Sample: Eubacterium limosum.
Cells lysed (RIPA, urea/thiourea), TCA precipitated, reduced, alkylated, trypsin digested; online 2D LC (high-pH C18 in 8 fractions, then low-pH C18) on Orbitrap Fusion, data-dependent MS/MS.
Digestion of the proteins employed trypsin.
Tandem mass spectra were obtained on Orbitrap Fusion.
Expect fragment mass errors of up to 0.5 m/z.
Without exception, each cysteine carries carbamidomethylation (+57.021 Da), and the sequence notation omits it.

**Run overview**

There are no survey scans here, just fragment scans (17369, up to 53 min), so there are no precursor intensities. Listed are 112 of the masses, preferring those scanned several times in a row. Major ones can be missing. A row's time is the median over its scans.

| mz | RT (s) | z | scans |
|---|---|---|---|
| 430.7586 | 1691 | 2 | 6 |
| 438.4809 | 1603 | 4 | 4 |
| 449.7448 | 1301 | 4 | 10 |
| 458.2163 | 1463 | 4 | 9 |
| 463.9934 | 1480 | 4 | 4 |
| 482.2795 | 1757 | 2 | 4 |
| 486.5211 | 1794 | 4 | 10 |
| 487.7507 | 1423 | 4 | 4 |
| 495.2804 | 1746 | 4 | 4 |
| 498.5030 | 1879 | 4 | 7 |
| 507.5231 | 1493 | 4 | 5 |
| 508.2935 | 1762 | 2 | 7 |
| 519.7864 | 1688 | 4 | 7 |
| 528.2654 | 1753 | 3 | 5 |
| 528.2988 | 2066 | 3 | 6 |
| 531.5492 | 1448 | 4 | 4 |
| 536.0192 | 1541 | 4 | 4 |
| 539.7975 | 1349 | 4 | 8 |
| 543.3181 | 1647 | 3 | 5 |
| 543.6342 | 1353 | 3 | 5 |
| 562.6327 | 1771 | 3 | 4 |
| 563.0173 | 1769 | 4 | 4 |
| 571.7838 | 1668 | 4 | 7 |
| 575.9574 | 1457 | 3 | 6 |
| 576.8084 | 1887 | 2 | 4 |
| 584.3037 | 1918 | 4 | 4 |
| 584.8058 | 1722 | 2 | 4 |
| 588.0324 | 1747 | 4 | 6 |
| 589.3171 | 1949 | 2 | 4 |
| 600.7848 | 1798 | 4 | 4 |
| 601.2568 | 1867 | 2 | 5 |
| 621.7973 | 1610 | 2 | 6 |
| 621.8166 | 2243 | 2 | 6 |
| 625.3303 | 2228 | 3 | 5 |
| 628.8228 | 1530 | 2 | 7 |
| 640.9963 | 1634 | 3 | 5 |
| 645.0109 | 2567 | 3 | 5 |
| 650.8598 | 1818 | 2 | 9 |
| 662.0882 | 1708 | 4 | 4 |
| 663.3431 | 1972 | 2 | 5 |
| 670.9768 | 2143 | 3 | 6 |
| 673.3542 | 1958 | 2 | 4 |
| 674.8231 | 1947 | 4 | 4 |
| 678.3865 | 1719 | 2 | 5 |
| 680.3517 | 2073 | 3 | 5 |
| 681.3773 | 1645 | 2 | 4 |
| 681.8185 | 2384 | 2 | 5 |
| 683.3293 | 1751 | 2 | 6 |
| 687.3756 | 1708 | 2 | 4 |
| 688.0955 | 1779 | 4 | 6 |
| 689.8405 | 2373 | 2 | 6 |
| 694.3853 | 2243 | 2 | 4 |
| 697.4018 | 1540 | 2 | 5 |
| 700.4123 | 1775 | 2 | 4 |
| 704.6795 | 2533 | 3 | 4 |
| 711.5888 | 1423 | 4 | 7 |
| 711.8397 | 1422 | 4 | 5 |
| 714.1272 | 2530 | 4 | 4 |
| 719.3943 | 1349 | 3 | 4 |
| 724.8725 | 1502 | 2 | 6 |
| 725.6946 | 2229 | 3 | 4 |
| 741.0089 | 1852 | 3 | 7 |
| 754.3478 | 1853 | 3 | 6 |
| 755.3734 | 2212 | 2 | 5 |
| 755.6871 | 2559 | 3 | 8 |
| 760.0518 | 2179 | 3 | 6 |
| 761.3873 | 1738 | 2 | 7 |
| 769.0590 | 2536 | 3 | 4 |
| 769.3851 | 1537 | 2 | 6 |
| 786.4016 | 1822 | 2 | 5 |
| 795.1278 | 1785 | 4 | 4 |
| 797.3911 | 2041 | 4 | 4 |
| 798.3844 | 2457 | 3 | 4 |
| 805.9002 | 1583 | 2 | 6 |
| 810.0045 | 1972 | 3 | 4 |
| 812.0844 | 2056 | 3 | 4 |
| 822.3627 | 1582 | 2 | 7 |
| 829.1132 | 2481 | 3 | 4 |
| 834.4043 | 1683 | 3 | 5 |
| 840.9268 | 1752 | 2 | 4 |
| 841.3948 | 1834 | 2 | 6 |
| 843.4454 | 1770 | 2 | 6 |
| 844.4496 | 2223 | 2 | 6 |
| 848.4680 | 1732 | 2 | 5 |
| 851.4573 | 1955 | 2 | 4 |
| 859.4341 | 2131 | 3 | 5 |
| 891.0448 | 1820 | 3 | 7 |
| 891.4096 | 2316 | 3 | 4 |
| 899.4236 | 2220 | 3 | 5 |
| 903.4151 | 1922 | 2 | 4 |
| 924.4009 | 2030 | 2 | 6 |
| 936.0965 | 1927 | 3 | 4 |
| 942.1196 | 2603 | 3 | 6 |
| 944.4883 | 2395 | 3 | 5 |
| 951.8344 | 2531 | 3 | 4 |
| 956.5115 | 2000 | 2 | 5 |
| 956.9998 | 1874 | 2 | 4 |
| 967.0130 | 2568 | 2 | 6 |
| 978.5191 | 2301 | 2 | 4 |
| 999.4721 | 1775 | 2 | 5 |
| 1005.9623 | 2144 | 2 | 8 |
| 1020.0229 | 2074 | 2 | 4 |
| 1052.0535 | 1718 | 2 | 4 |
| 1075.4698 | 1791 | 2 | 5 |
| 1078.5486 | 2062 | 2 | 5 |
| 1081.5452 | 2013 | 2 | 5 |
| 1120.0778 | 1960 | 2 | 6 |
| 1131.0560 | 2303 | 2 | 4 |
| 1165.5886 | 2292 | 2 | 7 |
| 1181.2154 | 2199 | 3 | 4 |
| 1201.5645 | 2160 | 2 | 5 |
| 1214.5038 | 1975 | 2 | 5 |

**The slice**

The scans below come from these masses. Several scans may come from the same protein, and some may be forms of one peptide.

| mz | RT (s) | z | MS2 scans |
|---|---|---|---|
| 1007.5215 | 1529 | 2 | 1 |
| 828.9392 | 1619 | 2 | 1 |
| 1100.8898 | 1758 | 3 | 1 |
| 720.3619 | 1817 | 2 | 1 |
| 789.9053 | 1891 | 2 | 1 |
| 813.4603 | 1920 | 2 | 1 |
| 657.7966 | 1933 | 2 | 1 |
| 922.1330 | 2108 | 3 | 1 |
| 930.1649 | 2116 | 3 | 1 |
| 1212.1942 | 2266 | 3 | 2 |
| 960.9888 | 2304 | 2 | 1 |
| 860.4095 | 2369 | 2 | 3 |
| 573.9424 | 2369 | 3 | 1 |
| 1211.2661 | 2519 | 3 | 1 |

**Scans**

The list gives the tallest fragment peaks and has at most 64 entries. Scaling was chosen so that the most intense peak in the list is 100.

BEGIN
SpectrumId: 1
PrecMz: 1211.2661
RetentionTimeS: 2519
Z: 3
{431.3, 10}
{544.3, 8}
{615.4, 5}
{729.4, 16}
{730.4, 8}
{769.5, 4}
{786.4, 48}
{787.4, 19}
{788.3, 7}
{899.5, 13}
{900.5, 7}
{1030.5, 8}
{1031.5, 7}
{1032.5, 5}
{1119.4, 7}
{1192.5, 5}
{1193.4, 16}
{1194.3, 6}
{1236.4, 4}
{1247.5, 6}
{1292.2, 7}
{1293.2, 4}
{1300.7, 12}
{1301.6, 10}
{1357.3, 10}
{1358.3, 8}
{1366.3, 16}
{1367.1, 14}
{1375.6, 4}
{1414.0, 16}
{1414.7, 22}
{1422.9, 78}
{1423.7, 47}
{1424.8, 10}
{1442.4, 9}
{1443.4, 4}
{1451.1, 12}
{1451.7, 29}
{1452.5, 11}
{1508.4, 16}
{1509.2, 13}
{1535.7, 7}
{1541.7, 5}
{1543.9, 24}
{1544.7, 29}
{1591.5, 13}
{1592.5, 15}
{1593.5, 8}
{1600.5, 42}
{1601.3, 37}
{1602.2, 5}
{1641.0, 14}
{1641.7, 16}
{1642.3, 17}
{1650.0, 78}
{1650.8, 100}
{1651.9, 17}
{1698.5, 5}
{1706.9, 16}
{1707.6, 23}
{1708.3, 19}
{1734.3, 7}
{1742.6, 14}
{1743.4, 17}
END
Peptide: NVFAKKTGAMM(ox)AVGLVLSGACGFGGGM(ox)LASNLGGNNK - 60%; alternatively NVFAKKTGAM(ox)MAVGLVLSGACGFGGGM(ox)LASNLGGNNK - 25%
Too few site-determining ions to place the modification firmly.
Ions assigned (first sequence): 1535.7 (b15) | 1192.5 (b24²⁺) | 1743.4 (b36²⁺) | 786.4 (y8-NH3) | 1030.5 (b10-H2O) | 1734.3 (b36-H2O²⁺) | 899.5 (y19²⁺ or b9-H2O) | 1600.5 (y33²⁺ or b33²⁺) | 787.4 (y8-NH3 isotope)

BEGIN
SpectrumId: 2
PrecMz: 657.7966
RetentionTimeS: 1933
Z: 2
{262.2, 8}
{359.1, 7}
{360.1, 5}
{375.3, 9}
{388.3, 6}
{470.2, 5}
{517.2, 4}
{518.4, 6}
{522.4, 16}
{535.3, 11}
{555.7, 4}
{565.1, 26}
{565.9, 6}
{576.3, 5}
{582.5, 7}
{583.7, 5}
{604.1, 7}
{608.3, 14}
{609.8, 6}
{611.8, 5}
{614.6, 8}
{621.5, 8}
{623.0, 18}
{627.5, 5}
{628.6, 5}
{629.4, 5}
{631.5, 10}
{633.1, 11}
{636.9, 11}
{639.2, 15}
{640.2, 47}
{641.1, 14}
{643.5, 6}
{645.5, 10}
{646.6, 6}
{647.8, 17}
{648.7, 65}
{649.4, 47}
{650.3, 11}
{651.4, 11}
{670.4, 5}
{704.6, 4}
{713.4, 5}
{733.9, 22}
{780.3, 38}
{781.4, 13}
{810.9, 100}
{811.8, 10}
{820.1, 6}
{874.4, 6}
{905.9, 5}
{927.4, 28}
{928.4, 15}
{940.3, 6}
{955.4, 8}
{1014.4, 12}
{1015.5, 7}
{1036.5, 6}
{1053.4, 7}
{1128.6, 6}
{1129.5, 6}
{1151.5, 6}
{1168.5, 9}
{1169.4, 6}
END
Peptide: ADNSFEEFLDK - 99%
Ions assigned: 262.2 (y2) | 375.3 (y3) | 522.4 (y4) | 780.3 (y6) | 927.4 (y7) | 1014.4 (y8) | 1128.6 (y9) | 565.1 (y9²⁺) | 535.3 (b5) | 940.3 (b8) | 1053.4 (b9) | 1168.5 (b10) | 517.2 (b5-H2O) | 1036.5 (b9-NH3) | 1151.5 (b10-NH3) | 648.7 (parent-H2O²⁺) | 781.4 (y6 isotope) | 928.4 (y7 isotope) | 1015.5 (y8 isotope) | 1169.4 (b10 isotope)

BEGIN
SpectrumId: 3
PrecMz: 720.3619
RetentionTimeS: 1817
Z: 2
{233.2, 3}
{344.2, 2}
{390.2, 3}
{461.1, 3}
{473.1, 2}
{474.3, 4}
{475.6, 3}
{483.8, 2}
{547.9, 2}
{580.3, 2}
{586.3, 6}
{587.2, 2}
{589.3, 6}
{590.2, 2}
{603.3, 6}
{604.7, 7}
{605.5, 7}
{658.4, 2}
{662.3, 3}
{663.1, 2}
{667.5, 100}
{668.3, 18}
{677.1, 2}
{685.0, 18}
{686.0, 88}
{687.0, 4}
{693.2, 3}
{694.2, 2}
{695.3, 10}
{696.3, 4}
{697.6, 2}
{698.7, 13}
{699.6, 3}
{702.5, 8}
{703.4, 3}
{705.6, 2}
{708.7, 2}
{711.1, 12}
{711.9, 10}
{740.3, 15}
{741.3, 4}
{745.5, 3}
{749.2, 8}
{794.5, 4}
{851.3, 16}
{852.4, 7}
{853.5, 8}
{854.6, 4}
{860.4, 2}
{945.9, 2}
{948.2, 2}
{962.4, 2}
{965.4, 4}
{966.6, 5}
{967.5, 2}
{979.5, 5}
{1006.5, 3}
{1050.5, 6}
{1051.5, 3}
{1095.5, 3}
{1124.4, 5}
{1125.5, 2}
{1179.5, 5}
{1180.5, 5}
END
Peptide: FLEAQGVDYELR - 90%
Ions assigned: 580.3 (y4) | 695.3 (y5) | 794.5 (y6) | 851.3 (y7) | 979.5 (y8) | 1050.5 (y9) | 1179.5 (y10) | 390.2 (b3) | 461.1 (b4) | 589.3 (b5) | 745.5 (b7) | 860.4 (b8) | 962.4 (y8-NH3) | 1006.5 (b9-NH3) | 233.2 (a2) | 711.1 (parent-H2O²⁺) | 590.2 (b5 isotope) | 696.3 (y5 isotope) | 852.4 (y7 isotope) | 1051.5 (y9 isotope)

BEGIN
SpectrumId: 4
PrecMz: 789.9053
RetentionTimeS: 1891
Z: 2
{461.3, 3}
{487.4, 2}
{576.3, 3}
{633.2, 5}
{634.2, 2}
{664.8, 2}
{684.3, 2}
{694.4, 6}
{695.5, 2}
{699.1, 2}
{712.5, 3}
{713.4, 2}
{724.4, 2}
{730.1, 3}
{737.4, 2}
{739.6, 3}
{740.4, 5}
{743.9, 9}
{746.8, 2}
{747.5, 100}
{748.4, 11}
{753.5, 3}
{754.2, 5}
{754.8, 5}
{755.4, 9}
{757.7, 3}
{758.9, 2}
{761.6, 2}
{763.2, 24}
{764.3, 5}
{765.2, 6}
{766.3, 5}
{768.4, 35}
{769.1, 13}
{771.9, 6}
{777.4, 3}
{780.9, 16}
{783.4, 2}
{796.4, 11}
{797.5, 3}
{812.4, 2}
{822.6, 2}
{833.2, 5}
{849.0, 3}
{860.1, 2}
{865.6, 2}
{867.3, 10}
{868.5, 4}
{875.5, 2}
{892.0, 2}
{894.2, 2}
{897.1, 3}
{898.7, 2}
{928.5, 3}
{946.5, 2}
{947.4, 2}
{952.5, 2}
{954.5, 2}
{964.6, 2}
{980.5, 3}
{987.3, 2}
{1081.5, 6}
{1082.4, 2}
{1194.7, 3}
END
Peptide: VGDILTIAYGDGEQK - 99%
Ions assigned: 461.3 (y4) | 576.3 (y5) | 633.2 (y6) | 796.4 (y7) | 867.3 (y8) | 980.5 (y9) | 1081.5 (y10) | 712.5 (b7) | 783.4 (b8) | 946.5 (b9) | 694.4 (b7-H2O) | 928.5 (b9-H2O) | 755.4 (a8) | 780.9 (parent-H2O²⁺) | 634.2 (y6 isotope) | 695.5 (b7-H2O isotope) | 797.5 (y7 isotope) | 868.5 (y8 isotope) | 947.4 (b9 isotope) | 1082.4 (y10 isotope)

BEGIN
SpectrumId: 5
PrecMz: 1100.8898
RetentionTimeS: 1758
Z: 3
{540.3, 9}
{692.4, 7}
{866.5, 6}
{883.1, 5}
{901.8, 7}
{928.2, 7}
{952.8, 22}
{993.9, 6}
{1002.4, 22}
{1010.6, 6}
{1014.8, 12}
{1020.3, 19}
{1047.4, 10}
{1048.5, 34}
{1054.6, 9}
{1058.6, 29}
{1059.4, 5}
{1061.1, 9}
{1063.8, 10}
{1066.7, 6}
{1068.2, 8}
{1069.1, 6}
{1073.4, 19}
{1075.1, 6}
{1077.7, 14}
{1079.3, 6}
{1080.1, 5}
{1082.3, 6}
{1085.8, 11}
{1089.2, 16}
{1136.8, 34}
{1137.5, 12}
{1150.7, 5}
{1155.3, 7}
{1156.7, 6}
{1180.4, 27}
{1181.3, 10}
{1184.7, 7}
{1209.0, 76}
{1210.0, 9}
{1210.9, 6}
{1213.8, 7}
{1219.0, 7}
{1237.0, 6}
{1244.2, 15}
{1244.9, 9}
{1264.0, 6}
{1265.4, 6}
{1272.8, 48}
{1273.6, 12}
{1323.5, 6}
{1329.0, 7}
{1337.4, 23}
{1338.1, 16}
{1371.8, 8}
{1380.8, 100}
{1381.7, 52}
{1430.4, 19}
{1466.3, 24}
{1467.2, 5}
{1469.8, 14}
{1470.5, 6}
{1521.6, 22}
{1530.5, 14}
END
Peptide: LQQAVSEGAGSGVIVTNDGYVVTNNHVIDGASK as its M+1 isotope - 98%
Ions assigned: 1054.6 (y10) | 901.8 (y17²⁺) | 952.8 (y18²⁺) | 1002.4 (y19²⁺) | 1058.6 (y20²⁺) | 1136.8 (y22²⁺) | 1180.4 (y23²⁺) | 1209.0 (y24²⁺) | 1244.2 (y25²⁺) | 1272.8 (y26²⁺) | 1337.4 (y27²⁺) | 1380.8 (y28²⁺) | 1430.4 (y29²⁺) | 1020.3 (y31³⁺) | 540.3 (b5) | 1184.7 (b13) | 1073.4 (b22²⁺) | 1469.8 (b29²⁺) | 1137.5 (y11-H2O) | 1371.8 (y28-H2O²⁺) | 866.5 (b9-H2O) | 1010.6 (b11-H2O)

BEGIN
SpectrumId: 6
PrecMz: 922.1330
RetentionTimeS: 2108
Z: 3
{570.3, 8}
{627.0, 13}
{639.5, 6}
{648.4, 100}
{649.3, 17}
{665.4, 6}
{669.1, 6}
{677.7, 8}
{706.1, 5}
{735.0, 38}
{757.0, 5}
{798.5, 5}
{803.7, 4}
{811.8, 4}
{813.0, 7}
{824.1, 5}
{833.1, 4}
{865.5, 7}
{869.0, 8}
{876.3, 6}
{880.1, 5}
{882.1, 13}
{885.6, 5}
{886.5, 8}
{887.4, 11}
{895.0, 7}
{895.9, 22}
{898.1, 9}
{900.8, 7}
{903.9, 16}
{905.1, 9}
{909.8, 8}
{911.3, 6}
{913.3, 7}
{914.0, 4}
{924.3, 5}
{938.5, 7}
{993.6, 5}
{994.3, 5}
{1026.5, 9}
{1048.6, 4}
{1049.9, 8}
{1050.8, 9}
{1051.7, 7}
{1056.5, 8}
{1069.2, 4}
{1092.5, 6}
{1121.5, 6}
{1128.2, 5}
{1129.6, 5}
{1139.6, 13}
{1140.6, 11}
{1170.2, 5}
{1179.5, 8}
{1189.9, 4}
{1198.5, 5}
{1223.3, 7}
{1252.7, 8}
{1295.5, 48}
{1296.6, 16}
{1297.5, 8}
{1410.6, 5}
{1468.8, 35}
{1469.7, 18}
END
Peptide: KIENEAIDLIITDPPYCIGTTSN(deam)GK as its M+1 isotope - 90%
Ions assigned: 665.4 (y7) | 938.5 (y9) | 1198.5 (y11) | 1295.5 (y12) | 648.4 (y12²⁺) | 1410.6 (y13) | 813.0 (y15²⁺) | 798.5 (b7) | 1026.5 (b9) | 1139.6 (b10) | 570.3 (b10²⁺) | 1252.7 (b11) | 627.0 (b11²⁺) | 1468.8 (b13) | 735.0 (b13²⁺) | 993.6 (b17²⁺) | 1223.3 (b22²⁺) | 1140.6 (b10 isotope) | 1296.6 (y12 isotope) | 1469.7 (b13 isotope)

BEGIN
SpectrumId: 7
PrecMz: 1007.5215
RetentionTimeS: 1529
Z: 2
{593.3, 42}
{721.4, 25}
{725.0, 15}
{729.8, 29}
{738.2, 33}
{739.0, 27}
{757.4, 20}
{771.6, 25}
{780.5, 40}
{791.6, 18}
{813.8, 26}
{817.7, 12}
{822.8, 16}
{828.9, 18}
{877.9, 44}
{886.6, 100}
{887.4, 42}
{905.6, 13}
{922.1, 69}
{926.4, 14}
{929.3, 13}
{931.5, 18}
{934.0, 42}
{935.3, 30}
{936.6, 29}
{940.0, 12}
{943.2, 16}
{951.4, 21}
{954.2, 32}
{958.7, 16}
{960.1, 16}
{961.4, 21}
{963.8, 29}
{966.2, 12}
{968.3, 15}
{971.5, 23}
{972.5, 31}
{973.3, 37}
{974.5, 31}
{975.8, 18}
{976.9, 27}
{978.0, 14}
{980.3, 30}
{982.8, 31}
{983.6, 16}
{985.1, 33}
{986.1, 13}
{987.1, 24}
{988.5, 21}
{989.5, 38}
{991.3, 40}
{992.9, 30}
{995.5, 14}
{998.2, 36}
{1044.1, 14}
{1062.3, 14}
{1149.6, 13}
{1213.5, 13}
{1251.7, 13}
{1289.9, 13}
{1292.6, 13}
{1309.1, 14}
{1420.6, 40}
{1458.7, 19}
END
Peptide: unidentified

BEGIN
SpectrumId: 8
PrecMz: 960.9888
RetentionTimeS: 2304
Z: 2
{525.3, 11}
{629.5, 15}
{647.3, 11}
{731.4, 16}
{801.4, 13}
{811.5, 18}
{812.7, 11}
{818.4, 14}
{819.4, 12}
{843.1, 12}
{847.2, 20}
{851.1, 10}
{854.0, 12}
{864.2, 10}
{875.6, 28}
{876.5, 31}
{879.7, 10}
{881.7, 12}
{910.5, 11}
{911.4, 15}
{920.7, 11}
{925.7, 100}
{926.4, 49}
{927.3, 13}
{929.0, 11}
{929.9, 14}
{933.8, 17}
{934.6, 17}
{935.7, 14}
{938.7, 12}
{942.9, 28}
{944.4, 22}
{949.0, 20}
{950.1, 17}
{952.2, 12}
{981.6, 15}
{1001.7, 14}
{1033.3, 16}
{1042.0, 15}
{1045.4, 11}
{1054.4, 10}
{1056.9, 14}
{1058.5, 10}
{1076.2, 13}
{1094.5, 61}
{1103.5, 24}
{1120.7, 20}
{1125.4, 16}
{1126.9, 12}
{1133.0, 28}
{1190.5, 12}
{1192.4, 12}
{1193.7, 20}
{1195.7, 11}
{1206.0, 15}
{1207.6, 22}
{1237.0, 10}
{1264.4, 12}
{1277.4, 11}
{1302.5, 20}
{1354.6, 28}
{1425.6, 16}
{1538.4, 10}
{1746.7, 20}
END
Peptide: GIPDIAFIEFSQDDVVR - 99%
Ions assigned: 731.4 (y6) | 818.4 (y7) | 1094.5 (y9) | 1207.6 (y10) | 1354.6 (y11) | 1425.6 (y12) | 1103.5 (b10) | 1190.5 (b11) | 1746.7 (b16)

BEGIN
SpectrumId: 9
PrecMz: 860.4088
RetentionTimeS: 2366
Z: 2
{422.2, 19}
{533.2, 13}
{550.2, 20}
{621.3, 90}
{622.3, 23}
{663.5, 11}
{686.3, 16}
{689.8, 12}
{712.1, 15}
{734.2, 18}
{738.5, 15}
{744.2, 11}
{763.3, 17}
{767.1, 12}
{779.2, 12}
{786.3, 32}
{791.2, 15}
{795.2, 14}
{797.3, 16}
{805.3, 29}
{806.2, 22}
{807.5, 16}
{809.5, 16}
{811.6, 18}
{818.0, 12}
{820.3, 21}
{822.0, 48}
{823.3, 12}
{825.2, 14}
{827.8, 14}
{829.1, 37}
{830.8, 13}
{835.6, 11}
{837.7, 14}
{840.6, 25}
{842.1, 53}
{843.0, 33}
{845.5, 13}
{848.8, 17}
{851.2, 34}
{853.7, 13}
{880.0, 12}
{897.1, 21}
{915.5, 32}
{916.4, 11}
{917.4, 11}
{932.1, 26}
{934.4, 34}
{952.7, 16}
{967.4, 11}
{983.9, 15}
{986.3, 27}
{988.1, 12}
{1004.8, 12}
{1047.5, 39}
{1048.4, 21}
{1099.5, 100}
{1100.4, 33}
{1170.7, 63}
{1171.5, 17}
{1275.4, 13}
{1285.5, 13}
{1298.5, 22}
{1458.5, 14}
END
Peptide: DLTDEVIEAIAQCDK - 99%
Ions assigned: 422.2 (y3) | 550.2 (y4) | 621.3 (y5) | 734.2 (y6) | 805.3 (y7) | 934.4 (y8) | 1047.5 (y9) | 786.3 (b7) | 915.5 (b8) | 986.3 (b9) | 1099.5 (b10) | 1170.7 (b11) | 1298.5 (b12) | 1458.5 (b13) | 533.2 (y4-NH3) | 917.4 (y8-NH3) | 851.2 (parent-H2O²⁺) | 622.3 (y5 isotope) | 1048.4 (y9 isotope) | 1100.4 (b10 isotope) | 1171.5 (b11 isotope)

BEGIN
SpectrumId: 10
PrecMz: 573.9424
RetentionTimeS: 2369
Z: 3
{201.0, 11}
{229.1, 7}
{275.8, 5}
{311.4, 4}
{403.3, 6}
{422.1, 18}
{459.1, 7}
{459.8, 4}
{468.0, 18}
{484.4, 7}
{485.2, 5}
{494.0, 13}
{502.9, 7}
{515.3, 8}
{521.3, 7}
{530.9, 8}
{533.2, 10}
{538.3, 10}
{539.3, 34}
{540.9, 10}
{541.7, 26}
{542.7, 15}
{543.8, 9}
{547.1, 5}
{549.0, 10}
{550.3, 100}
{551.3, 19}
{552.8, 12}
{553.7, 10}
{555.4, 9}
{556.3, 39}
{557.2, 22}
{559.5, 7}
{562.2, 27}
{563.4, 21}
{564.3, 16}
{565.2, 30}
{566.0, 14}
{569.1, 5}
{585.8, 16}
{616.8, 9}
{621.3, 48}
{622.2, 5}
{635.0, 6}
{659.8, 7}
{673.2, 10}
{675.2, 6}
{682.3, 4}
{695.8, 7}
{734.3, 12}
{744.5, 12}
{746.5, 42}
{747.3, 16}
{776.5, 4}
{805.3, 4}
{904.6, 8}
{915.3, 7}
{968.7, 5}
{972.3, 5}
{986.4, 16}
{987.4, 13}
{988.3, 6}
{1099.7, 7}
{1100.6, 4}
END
The same neutral mass as scan 9, at another charge and at about the same time. The peaks in common include that scan's b8, b9, y3, y5, y6 and y7.
Peptide: DLTDEVIEAIAQCDK - 99%
Ions assigned: 422.1 (y3) | 621.3 (y5) | 734.3 (y6) | 805.3 (y7) | 403.3 (y7²⁺) | 468.0 (y8²⁺) | 695.8 (y12²⁺) | 746.5 (y13²⁺) | 229.1 (b2) | 673.2 (b6) | 915.3 (b8) | 986.4 (b9) | 494.0 (b9²⁺) | 550.3 (b10²⁺) | 585.8 (b11²⁺) | 533.2 (y4-NH3) | 515.3 (y9-H2O²⁺) | 556.3 (b5-H2O) | 201.0 (a2) | 565.2 (y10-H2O²⁺ or y10-NH3²⁺) | 622.2 (y5 isotope)

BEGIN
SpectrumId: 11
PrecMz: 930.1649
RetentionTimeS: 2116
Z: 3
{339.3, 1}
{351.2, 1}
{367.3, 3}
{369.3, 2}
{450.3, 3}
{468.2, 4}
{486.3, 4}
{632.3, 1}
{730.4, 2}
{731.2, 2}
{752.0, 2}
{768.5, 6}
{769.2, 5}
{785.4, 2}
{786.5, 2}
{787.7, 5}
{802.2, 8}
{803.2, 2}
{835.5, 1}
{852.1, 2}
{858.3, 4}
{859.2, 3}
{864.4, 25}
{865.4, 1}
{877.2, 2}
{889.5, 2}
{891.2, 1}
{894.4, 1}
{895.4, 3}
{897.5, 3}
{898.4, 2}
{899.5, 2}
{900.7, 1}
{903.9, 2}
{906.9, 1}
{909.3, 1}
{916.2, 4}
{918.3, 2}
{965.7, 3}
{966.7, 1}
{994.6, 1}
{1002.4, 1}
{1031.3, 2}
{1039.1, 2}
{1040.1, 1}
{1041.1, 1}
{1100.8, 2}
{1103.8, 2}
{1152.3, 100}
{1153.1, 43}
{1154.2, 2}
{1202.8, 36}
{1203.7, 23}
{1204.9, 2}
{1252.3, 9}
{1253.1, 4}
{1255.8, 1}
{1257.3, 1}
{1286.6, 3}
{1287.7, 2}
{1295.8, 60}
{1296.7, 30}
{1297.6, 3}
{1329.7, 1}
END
Peptide: VVSVTPEFVQENPVHVEIPEGIELK - 99%
Ions assigned: 787.7 (y14²⁺) | 852.1 (y15²⁺) | 916.2 (y16²⁺) | 965.7 (y17²⁺) | 1039.1 (y18²⁺) | 1152.3 (y20²⁺) | 1202.8 (y21²⁺) | 802.2 (y21³⁺) | 1252.3 (y22²⁺) | 1295.8 (y23²⁺) | 864.4 (y23³⁺) | 486.3 (b5) | 1286.6 (y23-H2O²⁺) | 367.3 (b4-H2O) | 468.2 (b5-H2O)

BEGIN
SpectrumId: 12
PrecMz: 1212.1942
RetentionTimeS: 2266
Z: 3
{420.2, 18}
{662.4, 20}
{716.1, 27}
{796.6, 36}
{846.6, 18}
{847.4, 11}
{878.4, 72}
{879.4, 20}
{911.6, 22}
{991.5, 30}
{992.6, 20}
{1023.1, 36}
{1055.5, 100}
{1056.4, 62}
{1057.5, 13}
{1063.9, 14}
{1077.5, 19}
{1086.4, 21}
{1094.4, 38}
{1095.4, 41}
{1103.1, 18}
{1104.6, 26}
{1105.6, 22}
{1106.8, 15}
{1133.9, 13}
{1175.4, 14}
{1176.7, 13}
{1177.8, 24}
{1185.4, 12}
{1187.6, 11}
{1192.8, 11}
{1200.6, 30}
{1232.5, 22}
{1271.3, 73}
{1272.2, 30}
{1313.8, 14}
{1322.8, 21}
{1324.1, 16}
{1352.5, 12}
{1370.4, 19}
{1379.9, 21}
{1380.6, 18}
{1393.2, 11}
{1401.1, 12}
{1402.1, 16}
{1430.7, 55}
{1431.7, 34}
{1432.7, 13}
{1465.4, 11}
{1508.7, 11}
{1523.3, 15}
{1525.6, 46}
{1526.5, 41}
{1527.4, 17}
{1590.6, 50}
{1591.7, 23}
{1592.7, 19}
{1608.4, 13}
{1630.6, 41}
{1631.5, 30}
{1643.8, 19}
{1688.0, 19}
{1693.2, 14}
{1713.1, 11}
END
Peptide: YVINTDECVDCGVCEETCPTGAIISELEASSR - 90%
Ions assigned: 420.2 (y4) | 662.4 (y6) | 878.4 (y8) | 991.5 (y9) | 1104.6 (y10) | 1175.4 (y11) | 1232.5 (y12) | 1430.7 (y14) | 716.1 (y14²⁺) | 1590.6 (y15) | 846.6 (y16²⁺) | 1055.5 (y19²⁺) | 1133.9 (y21²⁺) | 1271.3 (y23²⁺) | 1465.4 (y26²⁺) | 1630.6 (y29²⁺) | 1094.4 (b9) | 1525.6 (b13) | 1023.1 (b17²⁺) | 1103.1 (b18²⁺) | 1322.8 (b23²⁺) | 1608.4 (b28²⁺) | 1643.8 (b29²⁺) | 1077.5 (b9-NH3) | 1352.5 (b11-NH3) | 879.4 (y8 isotope) | 992.6 (y9 isotope) | 1105.6 (y10 isotope) | 1431.7 (y14 isotope) | 1526.5 (b13 isotope) | 1591.7 (y15 isotope)

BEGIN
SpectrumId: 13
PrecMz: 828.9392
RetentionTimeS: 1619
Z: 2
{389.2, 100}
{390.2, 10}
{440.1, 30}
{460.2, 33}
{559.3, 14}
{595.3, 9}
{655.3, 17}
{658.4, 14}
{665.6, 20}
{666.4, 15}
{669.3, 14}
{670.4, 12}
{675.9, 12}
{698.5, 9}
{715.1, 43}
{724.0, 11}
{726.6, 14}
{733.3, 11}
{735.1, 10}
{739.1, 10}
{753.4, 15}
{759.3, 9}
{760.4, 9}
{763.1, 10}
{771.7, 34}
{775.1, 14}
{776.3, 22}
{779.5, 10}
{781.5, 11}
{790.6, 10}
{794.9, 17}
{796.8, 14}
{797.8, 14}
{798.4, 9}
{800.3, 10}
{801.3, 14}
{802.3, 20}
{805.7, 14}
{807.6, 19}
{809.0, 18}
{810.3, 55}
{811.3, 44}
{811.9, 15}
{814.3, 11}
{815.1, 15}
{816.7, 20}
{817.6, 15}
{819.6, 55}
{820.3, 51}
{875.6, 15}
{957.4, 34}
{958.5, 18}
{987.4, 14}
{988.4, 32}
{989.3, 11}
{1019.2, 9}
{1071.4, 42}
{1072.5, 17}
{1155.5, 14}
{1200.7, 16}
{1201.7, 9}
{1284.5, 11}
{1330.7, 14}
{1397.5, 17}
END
Peptide: DIVEENPTKEELLK - 99%
Ions assigned: 759.3 (y6) | 957.4 (y8) | 1071.4 (y9) | 1200.7 (y10) | 715.1 (y12²⁺) | 771.7 (y13²⁺) | 1155.5 (b10) | 1284.5 (b11) | 1397.5 (b12) | 819.6 (parent-H2O²⁺) | 958.5 (y8 isotope) | 1072.5 (y9 isotope) | 1201.7 (y10 isotope)

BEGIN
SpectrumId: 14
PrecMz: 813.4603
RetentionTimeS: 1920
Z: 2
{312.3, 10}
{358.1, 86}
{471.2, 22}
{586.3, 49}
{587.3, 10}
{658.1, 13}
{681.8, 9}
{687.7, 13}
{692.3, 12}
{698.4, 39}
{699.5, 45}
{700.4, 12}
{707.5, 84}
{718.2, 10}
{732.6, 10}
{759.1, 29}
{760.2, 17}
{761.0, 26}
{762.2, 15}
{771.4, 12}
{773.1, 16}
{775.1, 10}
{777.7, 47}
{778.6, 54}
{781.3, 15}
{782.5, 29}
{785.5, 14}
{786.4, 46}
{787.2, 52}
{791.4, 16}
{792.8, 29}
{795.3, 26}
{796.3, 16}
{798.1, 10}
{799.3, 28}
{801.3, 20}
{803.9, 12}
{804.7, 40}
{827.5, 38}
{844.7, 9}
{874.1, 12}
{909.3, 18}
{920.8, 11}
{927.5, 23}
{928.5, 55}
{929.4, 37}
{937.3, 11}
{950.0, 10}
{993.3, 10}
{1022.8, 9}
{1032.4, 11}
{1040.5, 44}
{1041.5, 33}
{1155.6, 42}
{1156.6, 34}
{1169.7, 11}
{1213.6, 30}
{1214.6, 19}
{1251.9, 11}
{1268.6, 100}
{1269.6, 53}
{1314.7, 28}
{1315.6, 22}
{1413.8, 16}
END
Peptide: IVVTGDITQIDLPGGK - 99%
Ions assigned: 358.1 (y4) | 471.2 (y5) | 586.3 (y6) | 699.5 (y7) | 827.5 (y8) | 928.5 (y9) | 1156.6 (y11) | 1213.6 (y12) | 1314.7 (y13) | 658.1 (y13²⁺) | 1413.8 (y14) | 707.5 (y14²⁺) | 312.3 (b3) | 698.4 (b7) | 799.3 (b8) | 927.5 (b9) | 1040.5 (b10) | 1155.6 (b11) | 1268.6 (b12) | 781.3 (b8-H2O) | 771.4 (a8) | 804.7 (parent-H2O²⁺) | 587.3 (y6 isotope) | 700.4 (y7 isotope) | 929.4 (y9 isotope) | 1214.6 (y12 isotope) | 1269.6 (b12 isotope) | 1315.6 (y13 isotope)

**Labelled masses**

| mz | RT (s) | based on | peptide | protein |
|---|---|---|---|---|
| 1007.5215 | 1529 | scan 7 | unassigned | - |
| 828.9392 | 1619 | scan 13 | DIVEENPTKEELLK | ArsC family transcriptional regulator (A0AAC9W223) |
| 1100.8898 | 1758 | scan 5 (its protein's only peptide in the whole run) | LQQAVSEGAGSGVIVTNDGYVVTNNHVIDGASK as its M+1 isotope | Serine protease HtrA (A0AAC9QWW7) (rests on one peptide) |
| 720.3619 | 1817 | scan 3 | FLEAQGVDYELR | ArsC family transcriptional regulator (A0AAC9W223) |
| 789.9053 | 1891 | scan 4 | VGDILTIAYGDGEQK | rqcP |
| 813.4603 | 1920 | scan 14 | IVVTGDITQIDLPGGK | PhoH-like protein (A0ABT5UQA4) |
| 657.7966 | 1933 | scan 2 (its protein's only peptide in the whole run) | ADNSFEEFLDK | ABC transporter permease (A0ABT5UUE8) (rests on one peptide) |
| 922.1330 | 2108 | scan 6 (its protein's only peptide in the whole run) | KIENEAIDLIITDPPYCIGTTSN(deam)GK as its M+1 isotope | Methyltransferase (A0AAC9QQ94) (rests on one peptide) |
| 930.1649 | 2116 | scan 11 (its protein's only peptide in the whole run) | VVSVTPEFVQENPVHVEIPEGIELK | Anaerobic sulfite reductase subunit A (A0AAC9W4B2) (rests on one peptide) |
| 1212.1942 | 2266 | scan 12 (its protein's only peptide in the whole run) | YVINTDECVDCGVCEETCPTGAIISELEASSR | Ferredoxin (A0AAC9QX51) (rests on one peptide) |
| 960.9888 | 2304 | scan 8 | GIPDIAFIEFSQDDVVR | PhoH-like protein (A0ABT5UQA4) |
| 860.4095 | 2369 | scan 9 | DLTDEVIEAIAQCDK | miaB |
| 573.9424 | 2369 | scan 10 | DLTDEVIEAIAQCDK | miaB |
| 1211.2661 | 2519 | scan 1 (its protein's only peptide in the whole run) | NVFAKKTGAMM(ox)AVGLVLSGACGFGGGM(ox)LASNLGGNNK (site uncertain) | Serine protease HtrA (A0AAC9QWW7) (rests on one peptide) |

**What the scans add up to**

- Scans 1 and 5: 2 peptides of Serine protease HtrA (B2M23_17165, A0AAC9QWW7). These scans cover residues 46-82 and 132-164 of its 415 residues.
- Scans 3 and 13: 2 peptides of ArsC family transcriptional regulator (B2M23_02410, A0AAC9W223). These scans cover residues 20-45 of its 119 residues.
- Scans 8 and 14: 2 peptides of PhoH-like protein (PTZ04_12730, A0ABT5UQA4). These scans cover residues 258-273 and 286-302 of its 333 residues.